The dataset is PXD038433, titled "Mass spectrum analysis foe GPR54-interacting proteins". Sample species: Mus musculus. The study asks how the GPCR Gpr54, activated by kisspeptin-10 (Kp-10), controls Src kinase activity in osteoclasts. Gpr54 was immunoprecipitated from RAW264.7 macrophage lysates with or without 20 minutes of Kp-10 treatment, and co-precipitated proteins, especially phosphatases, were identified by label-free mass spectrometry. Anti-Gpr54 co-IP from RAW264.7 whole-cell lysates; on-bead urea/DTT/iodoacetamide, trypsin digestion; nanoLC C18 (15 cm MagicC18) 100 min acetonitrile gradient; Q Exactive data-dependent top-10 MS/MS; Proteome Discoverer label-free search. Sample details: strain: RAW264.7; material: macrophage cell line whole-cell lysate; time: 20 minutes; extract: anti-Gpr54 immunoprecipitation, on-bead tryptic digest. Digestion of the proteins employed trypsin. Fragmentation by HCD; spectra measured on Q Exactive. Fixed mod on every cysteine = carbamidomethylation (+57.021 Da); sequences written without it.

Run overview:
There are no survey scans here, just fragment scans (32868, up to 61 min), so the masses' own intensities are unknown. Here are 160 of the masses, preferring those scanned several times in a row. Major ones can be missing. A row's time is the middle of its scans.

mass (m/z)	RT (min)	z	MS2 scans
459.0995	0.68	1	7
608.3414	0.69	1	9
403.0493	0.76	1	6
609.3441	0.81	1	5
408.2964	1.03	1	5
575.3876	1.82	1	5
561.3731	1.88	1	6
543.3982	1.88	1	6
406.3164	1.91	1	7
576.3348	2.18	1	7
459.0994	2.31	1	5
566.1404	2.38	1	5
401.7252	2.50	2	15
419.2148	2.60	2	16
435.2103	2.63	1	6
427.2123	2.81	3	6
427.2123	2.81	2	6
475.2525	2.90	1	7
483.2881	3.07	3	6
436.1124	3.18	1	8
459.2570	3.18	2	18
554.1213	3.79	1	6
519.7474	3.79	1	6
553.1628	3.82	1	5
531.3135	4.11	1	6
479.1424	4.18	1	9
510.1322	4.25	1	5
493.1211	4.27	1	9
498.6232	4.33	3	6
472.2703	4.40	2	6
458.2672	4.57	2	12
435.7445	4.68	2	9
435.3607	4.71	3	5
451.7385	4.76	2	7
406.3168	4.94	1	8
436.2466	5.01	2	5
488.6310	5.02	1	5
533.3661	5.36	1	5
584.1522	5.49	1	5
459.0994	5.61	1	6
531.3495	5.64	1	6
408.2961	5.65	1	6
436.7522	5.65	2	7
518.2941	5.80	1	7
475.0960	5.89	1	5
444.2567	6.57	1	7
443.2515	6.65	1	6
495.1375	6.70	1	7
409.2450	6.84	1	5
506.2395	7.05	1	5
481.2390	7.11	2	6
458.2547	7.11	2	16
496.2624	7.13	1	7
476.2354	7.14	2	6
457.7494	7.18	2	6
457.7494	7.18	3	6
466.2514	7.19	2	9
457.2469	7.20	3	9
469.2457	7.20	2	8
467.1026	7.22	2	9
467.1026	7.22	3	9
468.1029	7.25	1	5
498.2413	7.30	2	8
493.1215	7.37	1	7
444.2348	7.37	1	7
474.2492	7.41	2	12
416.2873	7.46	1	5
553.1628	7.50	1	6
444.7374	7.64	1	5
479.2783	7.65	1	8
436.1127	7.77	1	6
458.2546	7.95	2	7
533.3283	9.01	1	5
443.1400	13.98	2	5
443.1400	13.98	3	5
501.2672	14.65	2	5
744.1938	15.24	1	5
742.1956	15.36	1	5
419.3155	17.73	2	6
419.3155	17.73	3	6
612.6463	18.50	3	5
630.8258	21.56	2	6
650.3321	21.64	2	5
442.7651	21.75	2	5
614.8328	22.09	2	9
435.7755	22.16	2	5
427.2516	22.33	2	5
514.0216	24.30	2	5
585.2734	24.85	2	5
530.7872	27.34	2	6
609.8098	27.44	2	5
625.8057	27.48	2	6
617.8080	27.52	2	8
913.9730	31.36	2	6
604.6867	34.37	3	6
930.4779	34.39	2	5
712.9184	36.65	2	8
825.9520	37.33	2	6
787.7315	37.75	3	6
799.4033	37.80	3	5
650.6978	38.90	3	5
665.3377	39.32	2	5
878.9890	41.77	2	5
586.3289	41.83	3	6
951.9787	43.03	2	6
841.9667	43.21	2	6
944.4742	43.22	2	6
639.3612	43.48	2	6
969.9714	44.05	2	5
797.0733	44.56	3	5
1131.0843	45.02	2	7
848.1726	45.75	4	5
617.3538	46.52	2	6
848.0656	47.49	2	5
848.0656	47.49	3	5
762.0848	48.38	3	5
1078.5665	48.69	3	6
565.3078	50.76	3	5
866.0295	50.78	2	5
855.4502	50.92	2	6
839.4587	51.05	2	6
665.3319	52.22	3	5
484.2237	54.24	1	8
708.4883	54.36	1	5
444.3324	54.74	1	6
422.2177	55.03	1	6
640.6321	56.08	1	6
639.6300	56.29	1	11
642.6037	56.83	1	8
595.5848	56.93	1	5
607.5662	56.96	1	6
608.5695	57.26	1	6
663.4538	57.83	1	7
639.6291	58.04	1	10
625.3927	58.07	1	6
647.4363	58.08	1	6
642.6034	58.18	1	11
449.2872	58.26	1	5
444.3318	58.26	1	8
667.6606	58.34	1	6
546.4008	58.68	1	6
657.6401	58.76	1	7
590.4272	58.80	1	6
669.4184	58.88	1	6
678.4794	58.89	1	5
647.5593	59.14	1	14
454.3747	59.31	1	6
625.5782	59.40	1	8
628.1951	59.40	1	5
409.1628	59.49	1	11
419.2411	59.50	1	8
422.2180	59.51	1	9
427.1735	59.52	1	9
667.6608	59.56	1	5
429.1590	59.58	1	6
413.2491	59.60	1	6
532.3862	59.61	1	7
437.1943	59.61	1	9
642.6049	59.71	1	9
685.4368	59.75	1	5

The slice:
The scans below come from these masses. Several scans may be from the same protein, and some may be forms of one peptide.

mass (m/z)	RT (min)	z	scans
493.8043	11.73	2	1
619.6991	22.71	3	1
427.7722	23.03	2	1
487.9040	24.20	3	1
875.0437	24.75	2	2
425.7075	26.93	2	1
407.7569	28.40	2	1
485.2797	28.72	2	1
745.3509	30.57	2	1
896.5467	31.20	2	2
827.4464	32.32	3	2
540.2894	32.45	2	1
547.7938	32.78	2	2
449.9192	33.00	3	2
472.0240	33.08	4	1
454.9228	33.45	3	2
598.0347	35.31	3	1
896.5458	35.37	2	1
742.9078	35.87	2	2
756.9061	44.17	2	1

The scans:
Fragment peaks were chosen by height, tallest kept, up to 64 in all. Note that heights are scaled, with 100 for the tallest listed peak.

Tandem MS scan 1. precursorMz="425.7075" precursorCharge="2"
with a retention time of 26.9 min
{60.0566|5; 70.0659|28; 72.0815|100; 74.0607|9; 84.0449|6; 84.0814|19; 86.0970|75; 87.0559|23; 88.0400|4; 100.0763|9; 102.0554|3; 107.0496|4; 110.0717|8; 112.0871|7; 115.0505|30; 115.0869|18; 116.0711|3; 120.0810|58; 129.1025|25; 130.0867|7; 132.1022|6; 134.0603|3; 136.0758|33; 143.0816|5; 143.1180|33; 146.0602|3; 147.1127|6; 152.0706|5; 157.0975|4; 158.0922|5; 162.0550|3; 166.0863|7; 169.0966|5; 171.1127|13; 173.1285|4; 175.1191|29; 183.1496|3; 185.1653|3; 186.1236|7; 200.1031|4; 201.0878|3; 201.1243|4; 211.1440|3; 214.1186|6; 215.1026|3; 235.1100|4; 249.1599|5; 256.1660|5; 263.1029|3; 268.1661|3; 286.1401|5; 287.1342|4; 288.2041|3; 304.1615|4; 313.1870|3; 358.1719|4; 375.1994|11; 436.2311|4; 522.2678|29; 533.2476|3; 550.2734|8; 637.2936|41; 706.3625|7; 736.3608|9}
Assigned peaks:
- V immonium, 72.0815
- F immonium, 120.0810
- y5, 637.2936
- b1, 115.0505
- y1, 175.1191
- y4, 522.2678
- a1, 87.0559
- y3, 375.1994
- y6, 736.3608
- R-NH3 immonium, 112.0871
- a2, 186.1236
- E-H2O immonium, 84.0449
- b2, 214.1186
- y1-NH3, 158.0922
- y3-NH3, 358.1719
- y2, 304.1615
- D immonium, 88.0400
- y2-NH3, 287.1342
- int. DF-CO, 235.1100
- int. VD, 215.1026
- int. DF, 263.1029
- int. AE, 201.0878
- E immonium, 102.0554
Candidate sequences:
  (carb)-AVDFAER	highly likely, 90%

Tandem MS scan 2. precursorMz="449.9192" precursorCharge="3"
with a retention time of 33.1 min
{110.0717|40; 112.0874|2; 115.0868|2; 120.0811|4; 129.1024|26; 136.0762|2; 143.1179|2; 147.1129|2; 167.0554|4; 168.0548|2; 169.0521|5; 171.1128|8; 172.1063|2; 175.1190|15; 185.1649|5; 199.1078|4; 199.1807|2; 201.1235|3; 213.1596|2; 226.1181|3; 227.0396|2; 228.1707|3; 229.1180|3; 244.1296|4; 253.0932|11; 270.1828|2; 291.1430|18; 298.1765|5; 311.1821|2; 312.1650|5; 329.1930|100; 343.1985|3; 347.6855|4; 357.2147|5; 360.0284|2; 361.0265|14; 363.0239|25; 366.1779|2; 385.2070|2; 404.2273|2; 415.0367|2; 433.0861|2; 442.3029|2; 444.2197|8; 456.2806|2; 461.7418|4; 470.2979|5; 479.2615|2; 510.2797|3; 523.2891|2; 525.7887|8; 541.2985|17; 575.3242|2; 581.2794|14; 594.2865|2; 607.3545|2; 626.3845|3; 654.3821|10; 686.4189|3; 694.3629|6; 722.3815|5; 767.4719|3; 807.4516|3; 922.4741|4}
Assigned peaks:
- y3, 329.1930
- H immonium, 110.0717
- y5(2+), 291.1430
- b5, 541.2985
- y1, 175.1190
- y5, 581.2794
- int. HD, 253.0932
- b6, 654.3821
- y4, 444.2197
- a2, 171.1128
- y9(2+), 525.7887
- y6, 694.3629
- int. KDII, 470.2979
- y3-NH3, 312.1650
- int. IV-CO, 185.1649
- int. KDI, 357.2147
- b3, 298.1765
- b2, 199.1078
- y8, 922.4741
- int. KD, 244.1296
- y8(2+), 461.7418
- y6(2+), 347.6855
- int. DI-CO, 201.1235
- int. DI, 229.1180
- b9(2+), 510.2797
- b7, 767.4719
- a6, 626.3845
- int. VK, 228.1707
- int. VKD, 343.1985
- y7, 807.4516
- b5-H2O, 523.2891
- y10(2+), 575.3242
- int. IHD, 366.1779
- y3-H2O, 311.1821
- int. IV, 213.1596
- y7(2+), 404.2273
- int. IVKD, 456.2806
- int. DIIH, 479.2615
- R-NH3 immonium, 112.0874
- a3, 270.1828
Candidate sequences:
  (fo)-GIVKDIIHDPGR	highly likely, 85%
  other	less likely, 15%

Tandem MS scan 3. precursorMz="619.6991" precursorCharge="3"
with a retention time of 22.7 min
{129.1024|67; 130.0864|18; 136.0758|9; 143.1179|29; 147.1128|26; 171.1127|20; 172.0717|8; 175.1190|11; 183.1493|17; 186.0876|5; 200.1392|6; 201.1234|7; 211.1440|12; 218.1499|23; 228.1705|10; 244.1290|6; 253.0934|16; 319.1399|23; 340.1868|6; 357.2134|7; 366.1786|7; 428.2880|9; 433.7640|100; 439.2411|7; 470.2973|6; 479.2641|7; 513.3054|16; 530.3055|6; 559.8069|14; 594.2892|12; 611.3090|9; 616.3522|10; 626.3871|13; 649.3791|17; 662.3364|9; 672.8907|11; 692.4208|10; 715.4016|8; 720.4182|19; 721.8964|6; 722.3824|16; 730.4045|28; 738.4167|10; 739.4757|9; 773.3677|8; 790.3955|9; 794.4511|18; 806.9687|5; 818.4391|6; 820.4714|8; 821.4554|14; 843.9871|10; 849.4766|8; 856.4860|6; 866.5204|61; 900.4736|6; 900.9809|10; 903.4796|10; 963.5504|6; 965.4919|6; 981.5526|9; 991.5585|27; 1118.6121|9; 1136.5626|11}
Assigned peaks:
- y9(2+), 433.7640
- y1-H2O, 129.1024
- y9, 866.5204
- a2, 143.1179
- y14(2+), 730.4045
- b9, 991.5585
- y1, 147.1128
- y2, 218.1499
- b2, 171.1127
- y15(2+), 794.4511
- y1-NH3, 130.0864
- int. PL-CO, 183.1493
- b5, 513.3054
- int. HD, 253.0934
- y11(2+), 559.8069
- b6, 626.3871
- int. PL, 211.1440
- y13(2+), 672.8907
- y16(2+), 843.9871
- int. VK, 228.1705
- y12(2+), 616.3522
- y11, 1118.6121
- y4, 428.2880
- b7, 739.4757
- y10, 981.5526
- b14(2+), 715.4016
- b16(2+), 820.4714
- int. PGRGA, 439.2411
- int. IHD, 366.1786
- y2-NH3, 201.1234
- int. DIIH, 479.2641
- int. KDI, 357.2134
- int. KDII, 470.2973
- y2-H2O, 200.1392
- y14-NH3(2+), 721.8964
- int. KD, 244.1290
Candidate sequences:
  GIVKDIIHDPGRGAPLAK	almost certain, 99%

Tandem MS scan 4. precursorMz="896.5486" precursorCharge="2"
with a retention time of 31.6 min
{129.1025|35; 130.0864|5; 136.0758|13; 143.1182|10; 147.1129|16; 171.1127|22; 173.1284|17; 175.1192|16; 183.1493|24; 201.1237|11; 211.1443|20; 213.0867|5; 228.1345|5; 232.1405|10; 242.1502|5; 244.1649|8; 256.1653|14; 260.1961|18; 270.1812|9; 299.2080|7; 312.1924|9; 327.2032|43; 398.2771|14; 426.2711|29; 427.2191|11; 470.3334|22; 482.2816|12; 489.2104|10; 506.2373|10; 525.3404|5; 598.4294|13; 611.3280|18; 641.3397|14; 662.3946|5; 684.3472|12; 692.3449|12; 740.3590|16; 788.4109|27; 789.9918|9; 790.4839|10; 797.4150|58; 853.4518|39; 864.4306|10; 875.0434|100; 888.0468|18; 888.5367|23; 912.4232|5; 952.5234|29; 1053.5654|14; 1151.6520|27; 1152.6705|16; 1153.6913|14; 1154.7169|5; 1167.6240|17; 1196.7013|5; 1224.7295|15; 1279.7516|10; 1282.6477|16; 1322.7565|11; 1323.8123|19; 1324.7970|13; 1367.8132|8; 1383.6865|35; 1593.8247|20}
Assigned peaks:
- b4, 327.2032
- y1-H2O, 129.1025
- b5, 426.2711
- b13, 1151.6520
- b2, 171.1127
- y4, 470.3334
- y2, 260.1961
- y1, 147.1129
- int. VVG, 256.1653
- a5, 398.2771
- b14, 1322.7565
- a2, 143.1182
- b3, 270.1812
- a4, 299.2080
- y1-NH3, 130.0864
- b6, 525.3404
- int. VAG, 228.1345
- y11, 1196.7013
Candidate sequences:
  AVVGVVAGGGRIDK(carb)PILK	about even, 40%
  other	about even, 60%

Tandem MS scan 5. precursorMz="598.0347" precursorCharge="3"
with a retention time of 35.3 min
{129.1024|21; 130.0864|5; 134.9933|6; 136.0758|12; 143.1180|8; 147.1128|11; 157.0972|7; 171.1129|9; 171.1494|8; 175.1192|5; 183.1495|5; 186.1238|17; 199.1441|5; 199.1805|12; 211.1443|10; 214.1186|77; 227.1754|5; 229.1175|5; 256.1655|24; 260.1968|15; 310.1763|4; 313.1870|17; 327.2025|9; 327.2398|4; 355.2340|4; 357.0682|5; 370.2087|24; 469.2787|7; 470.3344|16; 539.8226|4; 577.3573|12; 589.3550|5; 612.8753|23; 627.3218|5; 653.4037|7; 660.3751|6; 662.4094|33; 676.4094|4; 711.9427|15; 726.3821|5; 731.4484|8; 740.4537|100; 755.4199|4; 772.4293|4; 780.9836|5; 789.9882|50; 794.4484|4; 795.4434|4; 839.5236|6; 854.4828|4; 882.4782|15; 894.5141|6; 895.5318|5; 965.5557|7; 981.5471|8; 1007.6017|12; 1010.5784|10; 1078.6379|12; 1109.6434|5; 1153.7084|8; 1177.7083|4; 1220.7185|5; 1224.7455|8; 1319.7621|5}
Assigned peaks:
- y15(2+), 740.4537
- b2, 214.1186
- y16(2+), 789.9882
- y13(2+), 662.4094
- int. VVG, 256.1655
- b4, 370.2087
- y12(2+), 612.8753
- y1-H2O, 129.1024
- a2, 186.1238
- b3, 313.1870
- y4, 470.3344
- y14(2+), 711.9427
- y2, 260.1968
- y11(2+), 577.3573
- int. IL-CO, 199.1805
- y1, 147.1128
- int. PI, 211.1443
- int. VA, 171.1129
- int. GVVA, 327.2025
- y12, 1224.7455
- y11, 1153.7084
- int. VA-CO, 143.1180
- int. VV-CO, 171.1494
- y15-H2O(2+), 731.4484
- b5, 469.2787
- int. VG, 157.0972
- y13-H2O(2+), 653.4037
- y17(2+), 839.5236
- int. VV, 199.1441
- y1-NH3, 130.0864
- int. PI-CO, 183.1495
- y16-H2O(2+), 780.9836
- int. IL, 227.1754
- int. ID, 229.1175
- int. VVGV, 355.2340
Candidate sequences:
  (carb)-AVVGVVAGGGRIDKPILK	highly likely, 85%
  other	less likely, 15%

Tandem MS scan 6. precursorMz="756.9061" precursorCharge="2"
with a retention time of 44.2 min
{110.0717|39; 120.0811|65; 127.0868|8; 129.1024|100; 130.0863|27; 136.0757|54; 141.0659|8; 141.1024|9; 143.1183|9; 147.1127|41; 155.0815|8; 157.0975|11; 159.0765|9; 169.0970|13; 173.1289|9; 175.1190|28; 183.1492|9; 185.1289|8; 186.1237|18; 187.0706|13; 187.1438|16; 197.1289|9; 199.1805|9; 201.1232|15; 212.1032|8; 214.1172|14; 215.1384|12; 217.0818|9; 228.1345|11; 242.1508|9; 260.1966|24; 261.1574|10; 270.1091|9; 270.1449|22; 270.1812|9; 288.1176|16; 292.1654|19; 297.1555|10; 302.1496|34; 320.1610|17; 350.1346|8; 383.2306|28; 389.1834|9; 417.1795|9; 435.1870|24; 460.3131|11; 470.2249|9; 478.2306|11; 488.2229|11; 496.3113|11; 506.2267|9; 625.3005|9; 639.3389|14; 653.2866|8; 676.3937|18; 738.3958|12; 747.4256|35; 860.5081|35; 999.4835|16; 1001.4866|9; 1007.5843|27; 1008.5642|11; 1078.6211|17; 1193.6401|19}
Assigned peaks:
- a1, 129.1024
- F immonium, 120.0811
- Y immonium, 136.0757
- y1, 147.1127
- y8, 860.5081
- y7, 747.4256
- b2-H2O, 302.1496
- y1-NH3, 130.0863
- y9, 1007.5843
- b3, 435.1870
- y2, 260.1966
- y11, 1193.6401
- a2, 292.1654
- y6, 676.3937
- y10, 1078.6211
- b2, 320.1610
- int. ASE, 288.1176
- int. SL, 201.1232
- int. DA, 187.0706
- a4, 478.2306
- b1, 157.0975
- y4, 460.3131
- int. FL, 261.1574
- int. ASE-H2O, 270.1091
- int. SL-CO, 173.1289
- int. AS, 159.0765
- int. SE, 217.0818
- a5, 625.3005
- b3-H2O, 417.1795
- b4, 506.2267
- int. YDA, 350.1346
- int. AS-H2O, 141.0659
- b5, 653.2866
- int. LA, 185.1289
Candidate sequences:
  (fo)-KYDAFLASESLIK	about even, 55%
  K(fo)YDAFLASESLIK	less likely, 30%
Same sequence; the site is what is uncertain.

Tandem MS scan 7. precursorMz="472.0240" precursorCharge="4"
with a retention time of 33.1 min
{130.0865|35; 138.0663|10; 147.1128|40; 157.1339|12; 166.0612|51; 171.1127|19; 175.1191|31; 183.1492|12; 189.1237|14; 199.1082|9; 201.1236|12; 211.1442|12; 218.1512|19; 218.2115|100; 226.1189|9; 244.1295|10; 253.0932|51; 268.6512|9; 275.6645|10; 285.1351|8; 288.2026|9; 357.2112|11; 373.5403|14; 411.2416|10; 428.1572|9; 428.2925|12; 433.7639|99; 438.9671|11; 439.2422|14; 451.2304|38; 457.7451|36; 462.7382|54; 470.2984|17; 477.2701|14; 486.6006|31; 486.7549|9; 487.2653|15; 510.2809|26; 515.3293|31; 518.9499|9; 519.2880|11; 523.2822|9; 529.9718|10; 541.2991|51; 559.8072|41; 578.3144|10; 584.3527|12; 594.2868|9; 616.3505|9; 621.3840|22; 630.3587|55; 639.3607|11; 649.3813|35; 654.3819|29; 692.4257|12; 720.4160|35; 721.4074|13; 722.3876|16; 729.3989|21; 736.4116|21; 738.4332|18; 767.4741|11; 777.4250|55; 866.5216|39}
Compared with scan 3, this peptide measures about 27.99 Da heavier. Shared peaks include scan 3's y1, y2, y4, y9, y9(2+), y11(2+) and y12(2+). Moved by the same mass, divided by the ion's charge: scan 3's b2 to 199.1082, b5 to 541.2991, b6 to 654.3819, b7 to 767.4741, b14(2+) to 729.3989.
Assigned peaks:
- y9(2+), 433.7639
- b5, 541.2991
- y11(2+), 559.8072
- y1, 147.1128
- y9, 866.5216
- y1-NH3, 130.0865
- b14(3+), 486.6006
- b6, 654.3819
- b9(2+), 510.2809
- b14(2+), 729.3989
- y2, 218.1512
- a2, 171.1127
- int. KDII, 470.2984
- y11(3+), 373.5403
- int. PGRGA, 439.2422
- y14-H2O(2+), 721.4074
- y4, 428.2925
- y2-NH3, 201.1236
- b7, 767.4741
- int. KDI, 357.2112
- b15(3+) isotope, 519.2880
- b11-H2O(2+), 578.3144
- y12(3+), 411.2416
- y15(3+), 529.9718
- b2, 199.1082
- b15(3+), 518.9499
- b5-H2O, 523.2822
- y12(2+), 616.3505
- int. GAP, 226.1189
Candidate sequences:
  (fo)-GIVKDIIHDPGRGAPLAK	about even, 60%
  other	about even, 40%

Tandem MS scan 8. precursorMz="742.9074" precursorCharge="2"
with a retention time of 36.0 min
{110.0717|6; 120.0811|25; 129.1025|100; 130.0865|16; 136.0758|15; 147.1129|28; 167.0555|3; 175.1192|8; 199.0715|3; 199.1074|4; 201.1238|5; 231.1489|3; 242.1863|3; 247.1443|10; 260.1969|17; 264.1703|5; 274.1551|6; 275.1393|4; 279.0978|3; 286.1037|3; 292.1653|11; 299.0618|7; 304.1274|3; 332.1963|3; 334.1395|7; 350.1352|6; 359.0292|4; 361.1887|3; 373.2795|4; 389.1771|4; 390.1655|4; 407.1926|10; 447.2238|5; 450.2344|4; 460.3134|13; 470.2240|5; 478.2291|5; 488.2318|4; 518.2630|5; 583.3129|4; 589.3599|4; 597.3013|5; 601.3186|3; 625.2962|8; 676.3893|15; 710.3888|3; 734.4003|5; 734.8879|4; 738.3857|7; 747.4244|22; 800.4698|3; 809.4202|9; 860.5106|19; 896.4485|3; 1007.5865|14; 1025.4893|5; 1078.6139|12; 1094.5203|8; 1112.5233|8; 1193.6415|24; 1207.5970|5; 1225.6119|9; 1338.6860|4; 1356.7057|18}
Assigned peaks:
- y1-H2O, 129.1025
- y1, 147.1129
- F immonium, 120.0811
- y11, 1193.6415
- y7, 747.4244
- y8, 860.5106
- y12, 1356.7057
- y2, 260.1969
- y1-NH3, 130.0865
- y6, 676.3893
- Y immonium, 136.0758
- y9, 1007.5865
- y4, 460.3134
- y10, 1078.6139
- b2, 292.1653
- b3, 407.1926
- b11, 1225.6119
- b7, 809.4202
- b10-H2O, 1094.5203
- b10, 1112.5233
- b5, 625.2962
- b6, 738.3857
- int. DAF, 334.1395
- int. YDA, 350.1352
- b2-H2O, 274.1551
- b11-H2O, 1207.5970
- b4, 478.2291
- a5, 597.3013
- int. DAFL, 447.2238
- int. SL, 201.1238
- b9, 1025.4893
- a2, 264.1703
- b2-NH3, 275.1393
- b12, 1338.6860
- a4, 450.2344
- b3-NH3, 390.1655
- y3, 373.2795
- y5, 589.3599
- b8, 896.4485
- a6, 710.3888
- int. AFL, 332.1963
- int. YD, 279.0978
- y2-H2O, 242.1863
Candidate sequences:
  KYDAFLASESLIK	almost certain, 99%

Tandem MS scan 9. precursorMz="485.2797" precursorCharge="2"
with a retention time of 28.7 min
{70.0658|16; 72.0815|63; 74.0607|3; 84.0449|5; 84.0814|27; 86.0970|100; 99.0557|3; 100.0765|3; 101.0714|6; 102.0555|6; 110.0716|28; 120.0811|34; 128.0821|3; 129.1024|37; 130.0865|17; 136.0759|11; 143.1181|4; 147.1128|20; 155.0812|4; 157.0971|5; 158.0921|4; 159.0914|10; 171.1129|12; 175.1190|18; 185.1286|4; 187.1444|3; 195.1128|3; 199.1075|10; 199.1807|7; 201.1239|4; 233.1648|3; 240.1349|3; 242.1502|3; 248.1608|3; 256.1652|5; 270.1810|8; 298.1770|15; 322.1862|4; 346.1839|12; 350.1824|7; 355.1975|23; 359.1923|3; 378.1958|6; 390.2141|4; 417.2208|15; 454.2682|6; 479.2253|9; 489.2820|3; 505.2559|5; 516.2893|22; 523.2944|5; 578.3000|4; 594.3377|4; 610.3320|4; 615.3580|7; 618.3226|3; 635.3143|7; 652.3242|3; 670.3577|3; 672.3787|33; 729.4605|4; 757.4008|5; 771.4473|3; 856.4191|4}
Assigned peaks:
- V immonium, 72.0815
- y8, 672.3787
- b4, 355.1975
- y6, 516.2893
- y1, 175.1190
- y5, 417.2208
- b3, 298.1770
- y4, 346.1839
- a2, 171.1129
- b2, 199.1075
- a3, 270.1810
- y7, 615.3580
- b5, 454.2682
- int. VVG, 256.1652
- y1-NH3, 158.0921
- y9, 771.4473
Candidate sequences:
  (fo)-AVVGVVAGGGR	highly likely, 90%

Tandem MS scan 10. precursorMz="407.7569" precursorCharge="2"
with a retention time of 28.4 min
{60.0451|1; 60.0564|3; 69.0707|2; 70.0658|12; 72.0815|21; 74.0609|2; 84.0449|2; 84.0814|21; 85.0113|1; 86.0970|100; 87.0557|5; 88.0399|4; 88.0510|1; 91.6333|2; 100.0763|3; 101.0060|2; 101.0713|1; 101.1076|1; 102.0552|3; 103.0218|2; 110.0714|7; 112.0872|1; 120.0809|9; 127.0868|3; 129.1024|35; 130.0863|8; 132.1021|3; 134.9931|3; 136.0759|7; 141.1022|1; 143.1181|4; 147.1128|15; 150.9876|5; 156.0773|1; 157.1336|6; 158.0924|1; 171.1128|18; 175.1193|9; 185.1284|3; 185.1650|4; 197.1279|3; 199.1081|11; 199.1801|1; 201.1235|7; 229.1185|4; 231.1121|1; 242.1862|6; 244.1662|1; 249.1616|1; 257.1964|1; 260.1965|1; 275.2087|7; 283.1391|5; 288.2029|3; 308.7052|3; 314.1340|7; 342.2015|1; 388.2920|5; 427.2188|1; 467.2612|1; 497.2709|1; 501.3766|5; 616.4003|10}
Assigned peaks:
- L/I immonium, 86.0970
- y1-H2O, 129.1024
- K-NH3 immonium, 84.0814
- a2, 171.1128
- y1, 147.1128
- b2, 199.1081
- y5, 616.4003
- y1-NH3, 130.0863
- b3, 314.1340
- y2, 275.2087
- int. ID-CO, 201.1235
- int. LK, 242.1862
- y3, 388.2920
- y4, 501.3766
- int. ID, 229.1185
- D immonium, 88.0399
- y5(2+), 308.7052
- int. IDL, 342.2015
- y2-H2O, 257.1964
- K immonium, 101.1076
- b4, 427.2188
Candidate sequences:
  (fo)-GIDLLKK	about even, 45%
  (fo)-GLDLLKK	about even, 45%
  other	less likely, 10%
Leucine and isoleucine cannot be told apart here.

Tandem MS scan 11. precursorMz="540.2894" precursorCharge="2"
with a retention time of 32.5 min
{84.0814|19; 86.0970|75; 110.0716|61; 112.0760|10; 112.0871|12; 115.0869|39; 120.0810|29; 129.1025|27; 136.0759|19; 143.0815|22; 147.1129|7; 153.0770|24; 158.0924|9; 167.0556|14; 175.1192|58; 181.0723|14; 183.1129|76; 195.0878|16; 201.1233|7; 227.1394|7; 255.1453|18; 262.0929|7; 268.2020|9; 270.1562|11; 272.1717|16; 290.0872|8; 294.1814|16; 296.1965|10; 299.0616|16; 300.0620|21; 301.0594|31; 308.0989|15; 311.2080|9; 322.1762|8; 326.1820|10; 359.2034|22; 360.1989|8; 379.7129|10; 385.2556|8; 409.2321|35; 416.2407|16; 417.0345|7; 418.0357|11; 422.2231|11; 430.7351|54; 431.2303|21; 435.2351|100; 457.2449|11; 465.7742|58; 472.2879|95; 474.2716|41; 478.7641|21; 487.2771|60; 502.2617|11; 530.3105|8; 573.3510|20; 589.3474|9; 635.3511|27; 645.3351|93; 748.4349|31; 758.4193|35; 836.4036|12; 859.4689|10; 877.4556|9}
Assigned peaks:
- y3, 435.2351
- b5, 645.3351
- y1, 175.1192
- F immonium, 120.0810
- Y immonium, 136.0759
- R-NH3 immonium, 112.0871
- y6-NH3, 836.4036
- y1-NH3, 158.0924
- b4, 530.3105
- b2, 227.1394
Candidate sequences:
  (fo)-VVFRDPYR	more likely than not, 80%
  other	less likely, 20%

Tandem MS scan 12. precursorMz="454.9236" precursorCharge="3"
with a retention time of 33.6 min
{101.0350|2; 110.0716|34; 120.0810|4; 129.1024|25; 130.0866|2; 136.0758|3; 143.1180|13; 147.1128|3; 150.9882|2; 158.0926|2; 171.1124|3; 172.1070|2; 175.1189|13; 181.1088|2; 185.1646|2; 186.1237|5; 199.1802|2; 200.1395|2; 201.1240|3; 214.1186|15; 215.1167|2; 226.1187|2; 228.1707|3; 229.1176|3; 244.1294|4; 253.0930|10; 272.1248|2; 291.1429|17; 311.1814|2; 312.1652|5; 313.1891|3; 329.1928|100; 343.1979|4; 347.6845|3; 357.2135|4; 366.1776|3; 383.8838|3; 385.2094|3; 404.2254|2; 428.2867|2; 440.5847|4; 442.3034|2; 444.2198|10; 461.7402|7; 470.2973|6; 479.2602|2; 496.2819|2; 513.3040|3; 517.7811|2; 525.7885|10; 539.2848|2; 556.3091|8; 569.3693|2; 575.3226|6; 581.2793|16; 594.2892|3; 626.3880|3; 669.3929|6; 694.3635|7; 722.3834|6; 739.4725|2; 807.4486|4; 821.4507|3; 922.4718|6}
Relative to scan 2, this peptide measures about 15.01 Da heavier. The peaks in common include scan 2's y6, y6(2+), y7, y7(2+), y8, y8(2+), y9(2+) and y10(2+). Moved by the same mass, divided by the ion's charge: that scan's b2 to 214.1186, b3 to 313.1891, b5 to 556.3091, b6 to 669.3929, b9(2+) to 517.7811.
Assigned peaks:
- y3, 329.1928
- H immonium, 110.0716
- y5(2+), 291.1429
- y5, 581.2793
- b2, 214.1186
- y1, 175.1189
- y9(2+), 525.7885
- int. HD, 253.0930
- y4, 444.2198
- b5, 556.3091
- y8(2+), 461.7402
- y6, 694.3635
- y8, 922.4718
- int. KDII, 470.2973
- b6, 669.3929
- y10(2+), 575.3226
- a2, 186.1237
- y3-NH3, 312.1652
- int. KDI, 357.2135
- int. VKD, 343.1979
- int. KD, 244.1294
- y7, 807.4486
- int. VK, 228.1707
- b3, 313.1891
- y6(2+), 347.6845
- int. DI-CO, 201.1240
- y10(3+), 383.8838
- int. IHD, 366.1776
- int. DI, 229.1176
- y7(2+), 404.2254
- b5-NH3, 539.2848
- y3-H2O, 311.1814
- y1-NH3, 158.0926
- b1, 101.0350
- int. DIIH, 479.2602
- y2-NH3, 215.1167
- b9(2+), 517.7811
Candidate sequences:
  (carb)-GIVKDIIHDPGR	highly likely, 85%
  other	less likely, 15%

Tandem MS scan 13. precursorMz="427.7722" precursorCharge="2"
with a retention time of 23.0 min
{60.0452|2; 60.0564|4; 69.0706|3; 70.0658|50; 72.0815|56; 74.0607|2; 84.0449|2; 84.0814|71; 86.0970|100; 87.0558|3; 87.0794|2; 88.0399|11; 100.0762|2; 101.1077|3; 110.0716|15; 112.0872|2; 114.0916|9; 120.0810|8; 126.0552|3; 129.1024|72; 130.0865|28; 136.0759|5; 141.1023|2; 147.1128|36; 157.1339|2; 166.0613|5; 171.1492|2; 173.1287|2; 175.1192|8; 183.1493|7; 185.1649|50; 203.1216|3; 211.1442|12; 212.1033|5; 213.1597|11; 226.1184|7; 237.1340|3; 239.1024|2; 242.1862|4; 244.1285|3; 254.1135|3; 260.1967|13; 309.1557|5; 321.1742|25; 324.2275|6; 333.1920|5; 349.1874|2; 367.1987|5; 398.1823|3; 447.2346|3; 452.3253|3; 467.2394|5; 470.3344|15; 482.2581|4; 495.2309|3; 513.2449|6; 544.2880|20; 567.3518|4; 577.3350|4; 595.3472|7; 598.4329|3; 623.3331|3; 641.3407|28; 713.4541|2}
Against scan 5, this peptide measures about 937.55 Da lighter. The peaks in common include that scan's y1, y2 and y4.
Assigned peaks:
- L/I immonium, 86.0970
- y1-H2O, 129.1024
- K-NH3 immonium, 84.0814
- P immonium, 70.0658
- y1, 147.1128
- y1-NH3, 130.0865
- y4, 470.3344
- y2, 260.1967
- D immonium, 88.0399
- a1, 114.0916
- b5, 595.3472
- int. PIL, 324.2275
- b3-H2O, 367.1987
- a5, 567.3518
- b5-H2O, 577.3350
- b4, 482.2581
- y2-H2O, 242.1862
- y5, 598.4329
- K immonium, 101.1077
- y4-H2O, 452.3253
- b2-H2O, 239.1024
- y6, 713.4541
Candidate sequences:
  (fo)-IDKPILK	highly likely, 90%

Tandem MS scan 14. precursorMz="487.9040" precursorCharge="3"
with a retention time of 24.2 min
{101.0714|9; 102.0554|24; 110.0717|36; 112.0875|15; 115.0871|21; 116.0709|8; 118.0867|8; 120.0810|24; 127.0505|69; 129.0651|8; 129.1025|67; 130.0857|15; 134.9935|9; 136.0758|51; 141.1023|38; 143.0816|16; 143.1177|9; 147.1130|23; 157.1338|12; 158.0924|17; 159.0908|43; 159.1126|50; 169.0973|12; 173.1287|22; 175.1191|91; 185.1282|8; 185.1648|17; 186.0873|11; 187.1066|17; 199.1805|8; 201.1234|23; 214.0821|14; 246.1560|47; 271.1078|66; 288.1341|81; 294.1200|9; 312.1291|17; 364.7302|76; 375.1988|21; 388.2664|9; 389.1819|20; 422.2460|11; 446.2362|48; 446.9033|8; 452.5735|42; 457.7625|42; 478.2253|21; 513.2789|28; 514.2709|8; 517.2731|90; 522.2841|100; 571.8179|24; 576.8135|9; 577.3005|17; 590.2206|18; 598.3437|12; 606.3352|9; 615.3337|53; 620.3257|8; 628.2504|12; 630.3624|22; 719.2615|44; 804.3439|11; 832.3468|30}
Assigned peaks:
- y1, 175.1191
- y5, 517.2731
- Y immonium, 136.0758
- y4, 446.2362
- y2, 246.1560
- b6, 719.2615
- H immonium, 110.0717
- b7, 832.3468
- E immonium, 102.0554
- y6, 630.3624
- y3, 375.1988
- b5, 590.2206
- y1-NH3, 158.0924
- b3, 312.1291
- R-NH3 immonium, 112.0875
- b3-H2O, 294.1200
Candidate sequences:
  SSHYDELLAAEAR	almost certain, 99%

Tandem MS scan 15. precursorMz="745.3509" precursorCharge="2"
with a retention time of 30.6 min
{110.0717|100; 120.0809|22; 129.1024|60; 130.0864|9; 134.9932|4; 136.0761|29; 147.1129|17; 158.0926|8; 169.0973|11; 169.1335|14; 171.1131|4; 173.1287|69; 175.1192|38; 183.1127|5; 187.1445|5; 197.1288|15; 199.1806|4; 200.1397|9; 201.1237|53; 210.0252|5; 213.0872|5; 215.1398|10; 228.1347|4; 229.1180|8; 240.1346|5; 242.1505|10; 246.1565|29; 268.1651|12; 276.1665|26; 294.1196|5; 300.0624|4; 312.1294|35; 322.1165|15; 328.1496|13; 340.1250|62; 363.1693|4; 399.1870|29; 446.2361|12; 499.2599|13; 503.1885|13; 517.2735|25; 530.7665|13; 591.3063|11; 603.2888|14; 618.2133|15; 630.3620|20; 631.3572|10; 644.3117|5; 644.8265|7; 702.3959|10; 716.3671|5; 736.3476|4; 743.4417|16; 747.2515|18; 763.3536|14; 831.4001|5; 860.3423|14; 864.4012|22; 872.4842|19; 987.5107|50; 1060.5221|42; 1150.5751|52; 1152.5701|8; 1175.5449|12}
Against scan 14, the neutral mass is about 28.00 Da heavier. The peaks in common include scan 14's y1, y2, y4, y5 and y6. Shifted by that mass: that scan's b3 to 340.1250, b5 to 618.2133, b6 to 747.2515, b7 to 860.3423.
Assigned peaks:
- H immonium, 110.0717
- b3, 340.1250
- y10, 1150.5751
- y9, 987.5107
- y1, 175.1192
- a3, 312.1294
- y2, 246.1565
- Y immonium, 136.0761
- y5, 517.2735
- y6, 630.3620
- y8, 872.4842
- b6, 747.2515
- y7, 743.4417
- b5, 618.2133
- b3-H2O, 322.1165
- b7, 860.3423
- b4, 503.1885
- y5-H2O, 499.2599
- y4, 446.2361
- y1-NH3, 158.0926
- parent-H2O(2+), 736.3476
Candidate sequences:
  (fo)-SSHYDELLAAEAR	more likely than not, 80%
  S(fo)SHYDELLAAEAR	less likely, 5%
  SS(fo)HYDELLAAEAR	less likely, 5%
Same sequence; the site is what is uncertain.

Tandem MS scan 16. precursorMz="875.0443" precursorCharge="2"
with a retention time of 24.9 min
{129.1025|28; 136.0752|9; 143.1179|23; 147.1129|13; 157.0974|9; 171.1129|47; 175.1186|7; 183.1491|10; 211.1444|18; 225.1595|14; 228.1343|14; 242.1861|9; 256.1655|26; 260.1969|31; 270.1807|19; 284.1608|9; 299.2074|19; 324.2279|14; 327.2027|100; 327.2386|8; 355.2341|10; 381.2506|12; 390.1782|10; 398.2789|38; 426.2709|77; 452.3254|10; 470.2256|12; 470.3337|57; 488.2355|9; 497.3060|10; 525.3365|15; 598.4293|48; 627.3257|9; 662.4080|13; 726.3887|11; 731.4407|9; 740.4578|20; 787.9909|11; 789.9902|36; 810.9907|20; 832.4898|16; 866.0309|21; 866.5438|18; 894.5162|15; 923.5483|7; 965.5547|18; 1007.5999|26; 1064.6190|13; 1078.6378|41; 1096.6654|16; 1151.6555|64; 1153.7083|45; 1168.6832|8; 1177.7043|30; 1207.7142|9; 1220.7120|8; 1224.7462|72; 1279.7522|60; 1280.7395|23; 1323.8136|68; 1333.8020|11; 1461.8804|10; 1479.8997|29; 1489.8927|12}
Against scan 5, this peptide measures about 43.01 Da lighter. Shared peaks include that scan's y1, y2, y4, y11, y12, y13(2+), y15(2+) and y16(2+). Shifted by that mass: that scan's b2 to 171.1129, b3 to 270.1807, b4 to 327.2027, b5 to 426.2709.
Assigned peaks:
- b4, 327.2027
- b5, 426.2709
- y12, 1224.7462
- y13, 1323.8136
- b13, 1151.6555
- b14, 1279.7522
- y4, 470.3337
- y5, 598.4293
- b2, 171.1129
- y11, 1153.7083
- a5, 398.2789
- y16(2+), 789.9902
- y2, 260.1969
- y15, 1479.8997
- y1-H2O, 129.1025
- int. VVG, 256.1655
- a2, 143.1179
- parent-H2O(2+), 866.0309
- y15(2+), 740.4578
- a4, 299.2074
- b3, 270.1807
- int. PI, 211.1444
- b6, 525.3365
- int. PIL, 324.2279
- int. VAG, 228.1343
- y13(2+), 662.4080
- y1, 147.1129
- b16, 1489.8927
- int. PI-CO, 183.1491
- y4-H2O, 452.3254
- y15-H2O, 1461.8804
- int. VVGV, 355.2341
- y15-H2O(2+), 731.4407
- a3, 242.1861
- y12-NH3, 1207.7142
- int. VG, 157.0974
- b11, 923.5483
Candidate sequences:
  AVVGVVAGGGRIDKPILK	almost certain, 99%

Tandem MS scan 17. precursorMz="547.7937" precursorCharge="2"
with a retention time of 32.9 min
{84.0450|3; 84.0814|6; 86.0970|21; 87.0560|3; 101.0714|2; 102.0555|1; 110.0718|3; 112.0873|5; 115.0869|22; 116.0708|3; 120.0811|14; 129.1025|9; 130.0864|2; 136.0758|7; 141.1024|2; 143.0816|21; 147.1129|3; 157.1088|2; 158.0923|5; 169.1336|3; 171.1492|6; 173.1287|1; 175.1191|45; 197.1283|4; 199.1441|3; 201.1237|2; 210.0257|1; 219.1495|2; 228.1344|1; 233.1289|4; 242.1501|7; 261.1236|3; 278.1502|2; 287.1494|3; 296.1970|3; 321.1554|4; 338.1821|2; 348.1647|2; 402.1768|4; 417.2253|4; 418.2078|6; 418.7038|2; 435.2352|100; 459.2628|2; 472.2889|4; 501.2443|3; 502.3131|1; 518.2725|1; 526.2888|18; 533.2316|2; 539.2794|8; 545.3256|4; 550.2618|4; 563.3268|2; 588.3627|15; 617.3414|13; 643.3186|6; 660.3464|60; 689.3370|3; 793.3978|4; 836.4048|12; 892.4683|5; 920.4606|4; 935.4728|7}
Assigned peaks:
- y3, 435.2352
- b5, 660.3464
- y1, 175.1191
- a1, 115.0869
- b1, 143.0816
- F immonium, 120.0811
- y6-NH3, 836.4048
- parent-NH3(2+), 539.2794
- b2, 242.1501
- y7-NH3, 935.4728
- Y immonium, 136.0758
- b5-NH3, 643.3186
- y3-NH3, 418.2078
- y1-NH3, 158.0923
- a7, 892.4683
- R-NH3 immonium, 112.0873
- int. PY-CO, 233.1289
- y3-H2O, 417.2253
- y4, 550.2618
- y2-NH3, 321.1554
- b7, 920.4606
- int. PY, 261.1236
- y5-NH3, 689.3370
- y1-H2O, 157.1088
- y6-NH3(2+), 418.7038
- y2, 338.1821
- y4-NH3, 533.2316
- int. VFRD, 518.2725
Candidate sequences:
  (carb)-VVFRDPYR	highly likely, 90%

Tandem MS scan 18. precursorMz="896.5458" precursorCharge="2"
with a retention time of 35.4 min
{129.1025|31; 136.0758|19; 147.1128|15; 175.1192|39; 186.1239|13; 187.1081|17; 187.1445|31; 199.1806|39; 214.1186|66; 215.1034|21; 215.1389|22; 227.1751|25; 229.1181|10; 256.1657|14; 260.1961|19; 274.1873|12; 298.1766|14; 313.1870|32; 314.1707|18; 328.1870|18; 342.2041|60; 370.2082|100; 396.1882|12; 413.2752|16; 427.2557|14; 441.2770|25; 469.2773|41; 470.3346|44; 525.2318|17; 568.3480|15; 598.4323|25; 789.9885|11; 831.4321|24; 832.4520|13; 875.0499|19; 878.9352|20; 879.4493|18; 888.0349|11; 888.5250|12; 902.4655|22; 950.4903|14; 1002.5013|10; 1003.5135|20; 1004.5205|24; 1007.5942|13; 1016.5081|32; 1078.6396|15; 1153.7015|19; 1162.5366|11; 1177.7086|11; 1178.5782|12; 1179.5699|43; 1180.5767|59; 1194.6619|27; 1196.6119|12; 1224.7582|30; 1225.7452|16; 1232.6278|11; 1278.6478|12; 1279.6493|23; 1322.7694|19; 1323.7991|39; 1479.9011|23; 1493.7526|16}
Same neutral mass as scan 5, in a different charge state and at about the same time. Recurring here: that scan's b3, b4, b5, y1, y2, y4, y11 and y16(2+).
Assigned peaks:
- b4, 370.2082
- b2, 214.1186
- y4, 470.3346
- b5, 469.2773
- y13, 1323.7991
- b3, 313.1870
- y1-H2O, 129.1025
- b13, 1194.6619
- y5, 598.4323
- y15, 1479.9011
- b14, 1322.7694
- y2, 260.1961
- y11, 1153.7015
- b6, 568.3480
- y1, 147.1128
- int. VVG, 256.1657
- a2, 186.1239
- parent-NH3(2+), 888.0349
- y16(2+), 789.9885
Candidate sequences:
  (carb)-AVVGVVAGGGRIDKPILK	highly likely, 90%

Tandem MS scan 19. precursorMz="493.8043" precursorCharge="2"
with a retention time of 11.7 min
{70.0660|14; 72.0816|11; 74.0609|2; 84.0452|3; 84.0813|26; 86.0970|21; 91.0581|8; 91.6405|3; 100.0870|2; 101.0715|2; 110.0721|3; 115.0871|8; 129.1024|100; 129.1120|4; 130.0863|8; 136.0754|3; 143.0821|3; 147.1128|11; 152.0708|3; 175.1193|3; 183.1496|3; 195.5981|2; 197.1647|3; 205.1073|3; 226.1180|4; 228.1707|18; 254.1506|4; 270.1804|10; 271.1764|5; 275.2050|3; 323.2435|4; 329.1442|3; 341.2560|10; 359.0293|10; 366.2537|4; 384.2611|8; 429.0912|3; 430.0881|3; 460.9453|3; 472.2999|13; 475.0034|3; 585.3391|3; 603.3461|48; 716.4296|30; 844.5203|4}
Assigned peaks:
- y1-H2O, 129.1024
- y6, 603.3461
- y7, 716.4296
- K-NH3 immonium, 84.0813
- L/I immonium, 86.0970
- P immonium, 70.0660
- V immonium, 72.0816
- y1, 147.1128
- y1-NH3, 130.0863
- a1, 115.0871
- b3, 384.2611
- b2, 271.1764
- y8, 844.5203
- b3-H2O, 366.2537
- b2-NH3, 254.1506
- b1, 143.0821
- int. PSGS, 329.1442
- y6-H2O, 585.3391
- y2, 275.2050
Candidate sequences:
  (carb)-VKLPSGSKK	highly likely, 85%
  other	less likely, 15%

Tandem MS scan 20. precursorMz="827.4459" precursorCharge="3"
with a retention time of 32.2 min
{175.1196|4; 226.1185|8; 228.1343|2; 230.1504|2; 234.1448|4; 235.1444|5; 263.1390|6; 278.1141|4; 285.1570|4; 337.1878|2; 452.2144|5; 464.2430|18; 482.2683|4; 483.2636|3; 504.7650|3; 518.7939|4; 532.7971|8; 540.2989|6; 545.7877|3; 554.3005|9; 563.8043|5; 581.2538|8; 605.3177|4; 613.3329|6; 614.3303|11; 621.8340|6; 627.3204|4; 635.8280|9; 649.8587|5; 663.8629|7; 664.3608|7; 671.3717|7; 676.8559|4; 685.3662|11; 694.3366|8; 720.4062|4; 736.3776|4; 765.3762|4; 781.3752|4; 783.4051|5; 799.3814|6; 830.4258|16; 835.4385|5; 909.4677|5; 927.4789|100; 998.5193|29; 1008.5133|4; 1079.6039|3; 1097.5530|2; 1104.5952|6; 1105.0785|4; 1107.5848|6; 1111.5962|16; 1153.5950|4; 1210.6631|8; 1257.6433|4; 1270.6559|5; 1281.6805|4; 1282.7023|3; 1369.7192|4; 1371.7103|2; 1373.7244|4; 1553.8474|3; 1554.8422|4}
Assigned peaks: none
Candidate sequences: no confident match

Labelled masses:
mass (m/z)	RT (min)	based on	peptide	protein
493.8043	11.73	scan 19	(carb)-VKLPSGSKK	Rpl8
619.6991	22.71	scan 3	GIVKDIIHDPGRGAPLAK	Rpl8
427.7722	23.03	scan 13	(fo)-IDKPILK	Rpl8
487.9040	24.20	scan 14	SSHYDELLAAEAR	Snd1
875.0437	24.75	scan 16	AVVGVVAGGGRIDKPILK	Rpl8
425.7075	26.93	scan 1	(carb)-AVDFAER	Rpl8
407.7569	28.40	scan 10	(fo)-GIDLLKK (I or L uncertain)	Matr3 (or a close relative)
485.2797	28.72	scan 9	(fo)-AVVGVVAGGGR	Rpl8
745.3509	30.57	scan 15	(fo)-SSHYDELLAAEAR (site uncertain)	Snd1
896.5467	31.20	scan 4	AVVGVVAGGGRIDK(carb)PILK (only a guess)	Rpl8, if the peptide is right
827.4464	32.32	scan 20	no label	-
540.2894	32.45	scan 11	(fo)-VVFRDPYR (uncertain)	Rpl8, if the peptide is right
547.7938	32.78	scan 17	(carb)-VVFRDPYR	Rpl8
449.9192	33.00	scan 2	(fo)-GIVKDIIHDPGR	Rpl8
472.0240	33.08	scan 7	(fo)-GIVKDIIHDPGRGAPLAK (uncertain)	Rpl8, if the peptide is right
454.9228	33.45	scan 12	(carb)-GIVKDIIHDPGR	Rpl8
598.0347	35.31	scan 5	(carb)-AVVGVVAGGGRIDKPILK	Rpl8
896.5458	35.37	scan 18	(carb)-AVVGVVAGGGRIDKPILK	Rpl8
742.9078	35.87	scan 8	KYDAFLASESLIK	Rpl10a
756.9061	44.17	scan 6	(fo)-KYDAFLASESLIK (site uncertain)	Rpl10a

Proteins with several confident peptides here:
- Scans 1, 2, 3, 5, 9, 12, 13, 16, 17, 18 and 19: 8 peptides of Large ribosomal subunit protein uL2 (Rpl8, P62918). These scans cover residues 31-37, 43-68, 148-156 and 164-181 of its 257 residues. Scans 4, 7 and 11 may belong here too.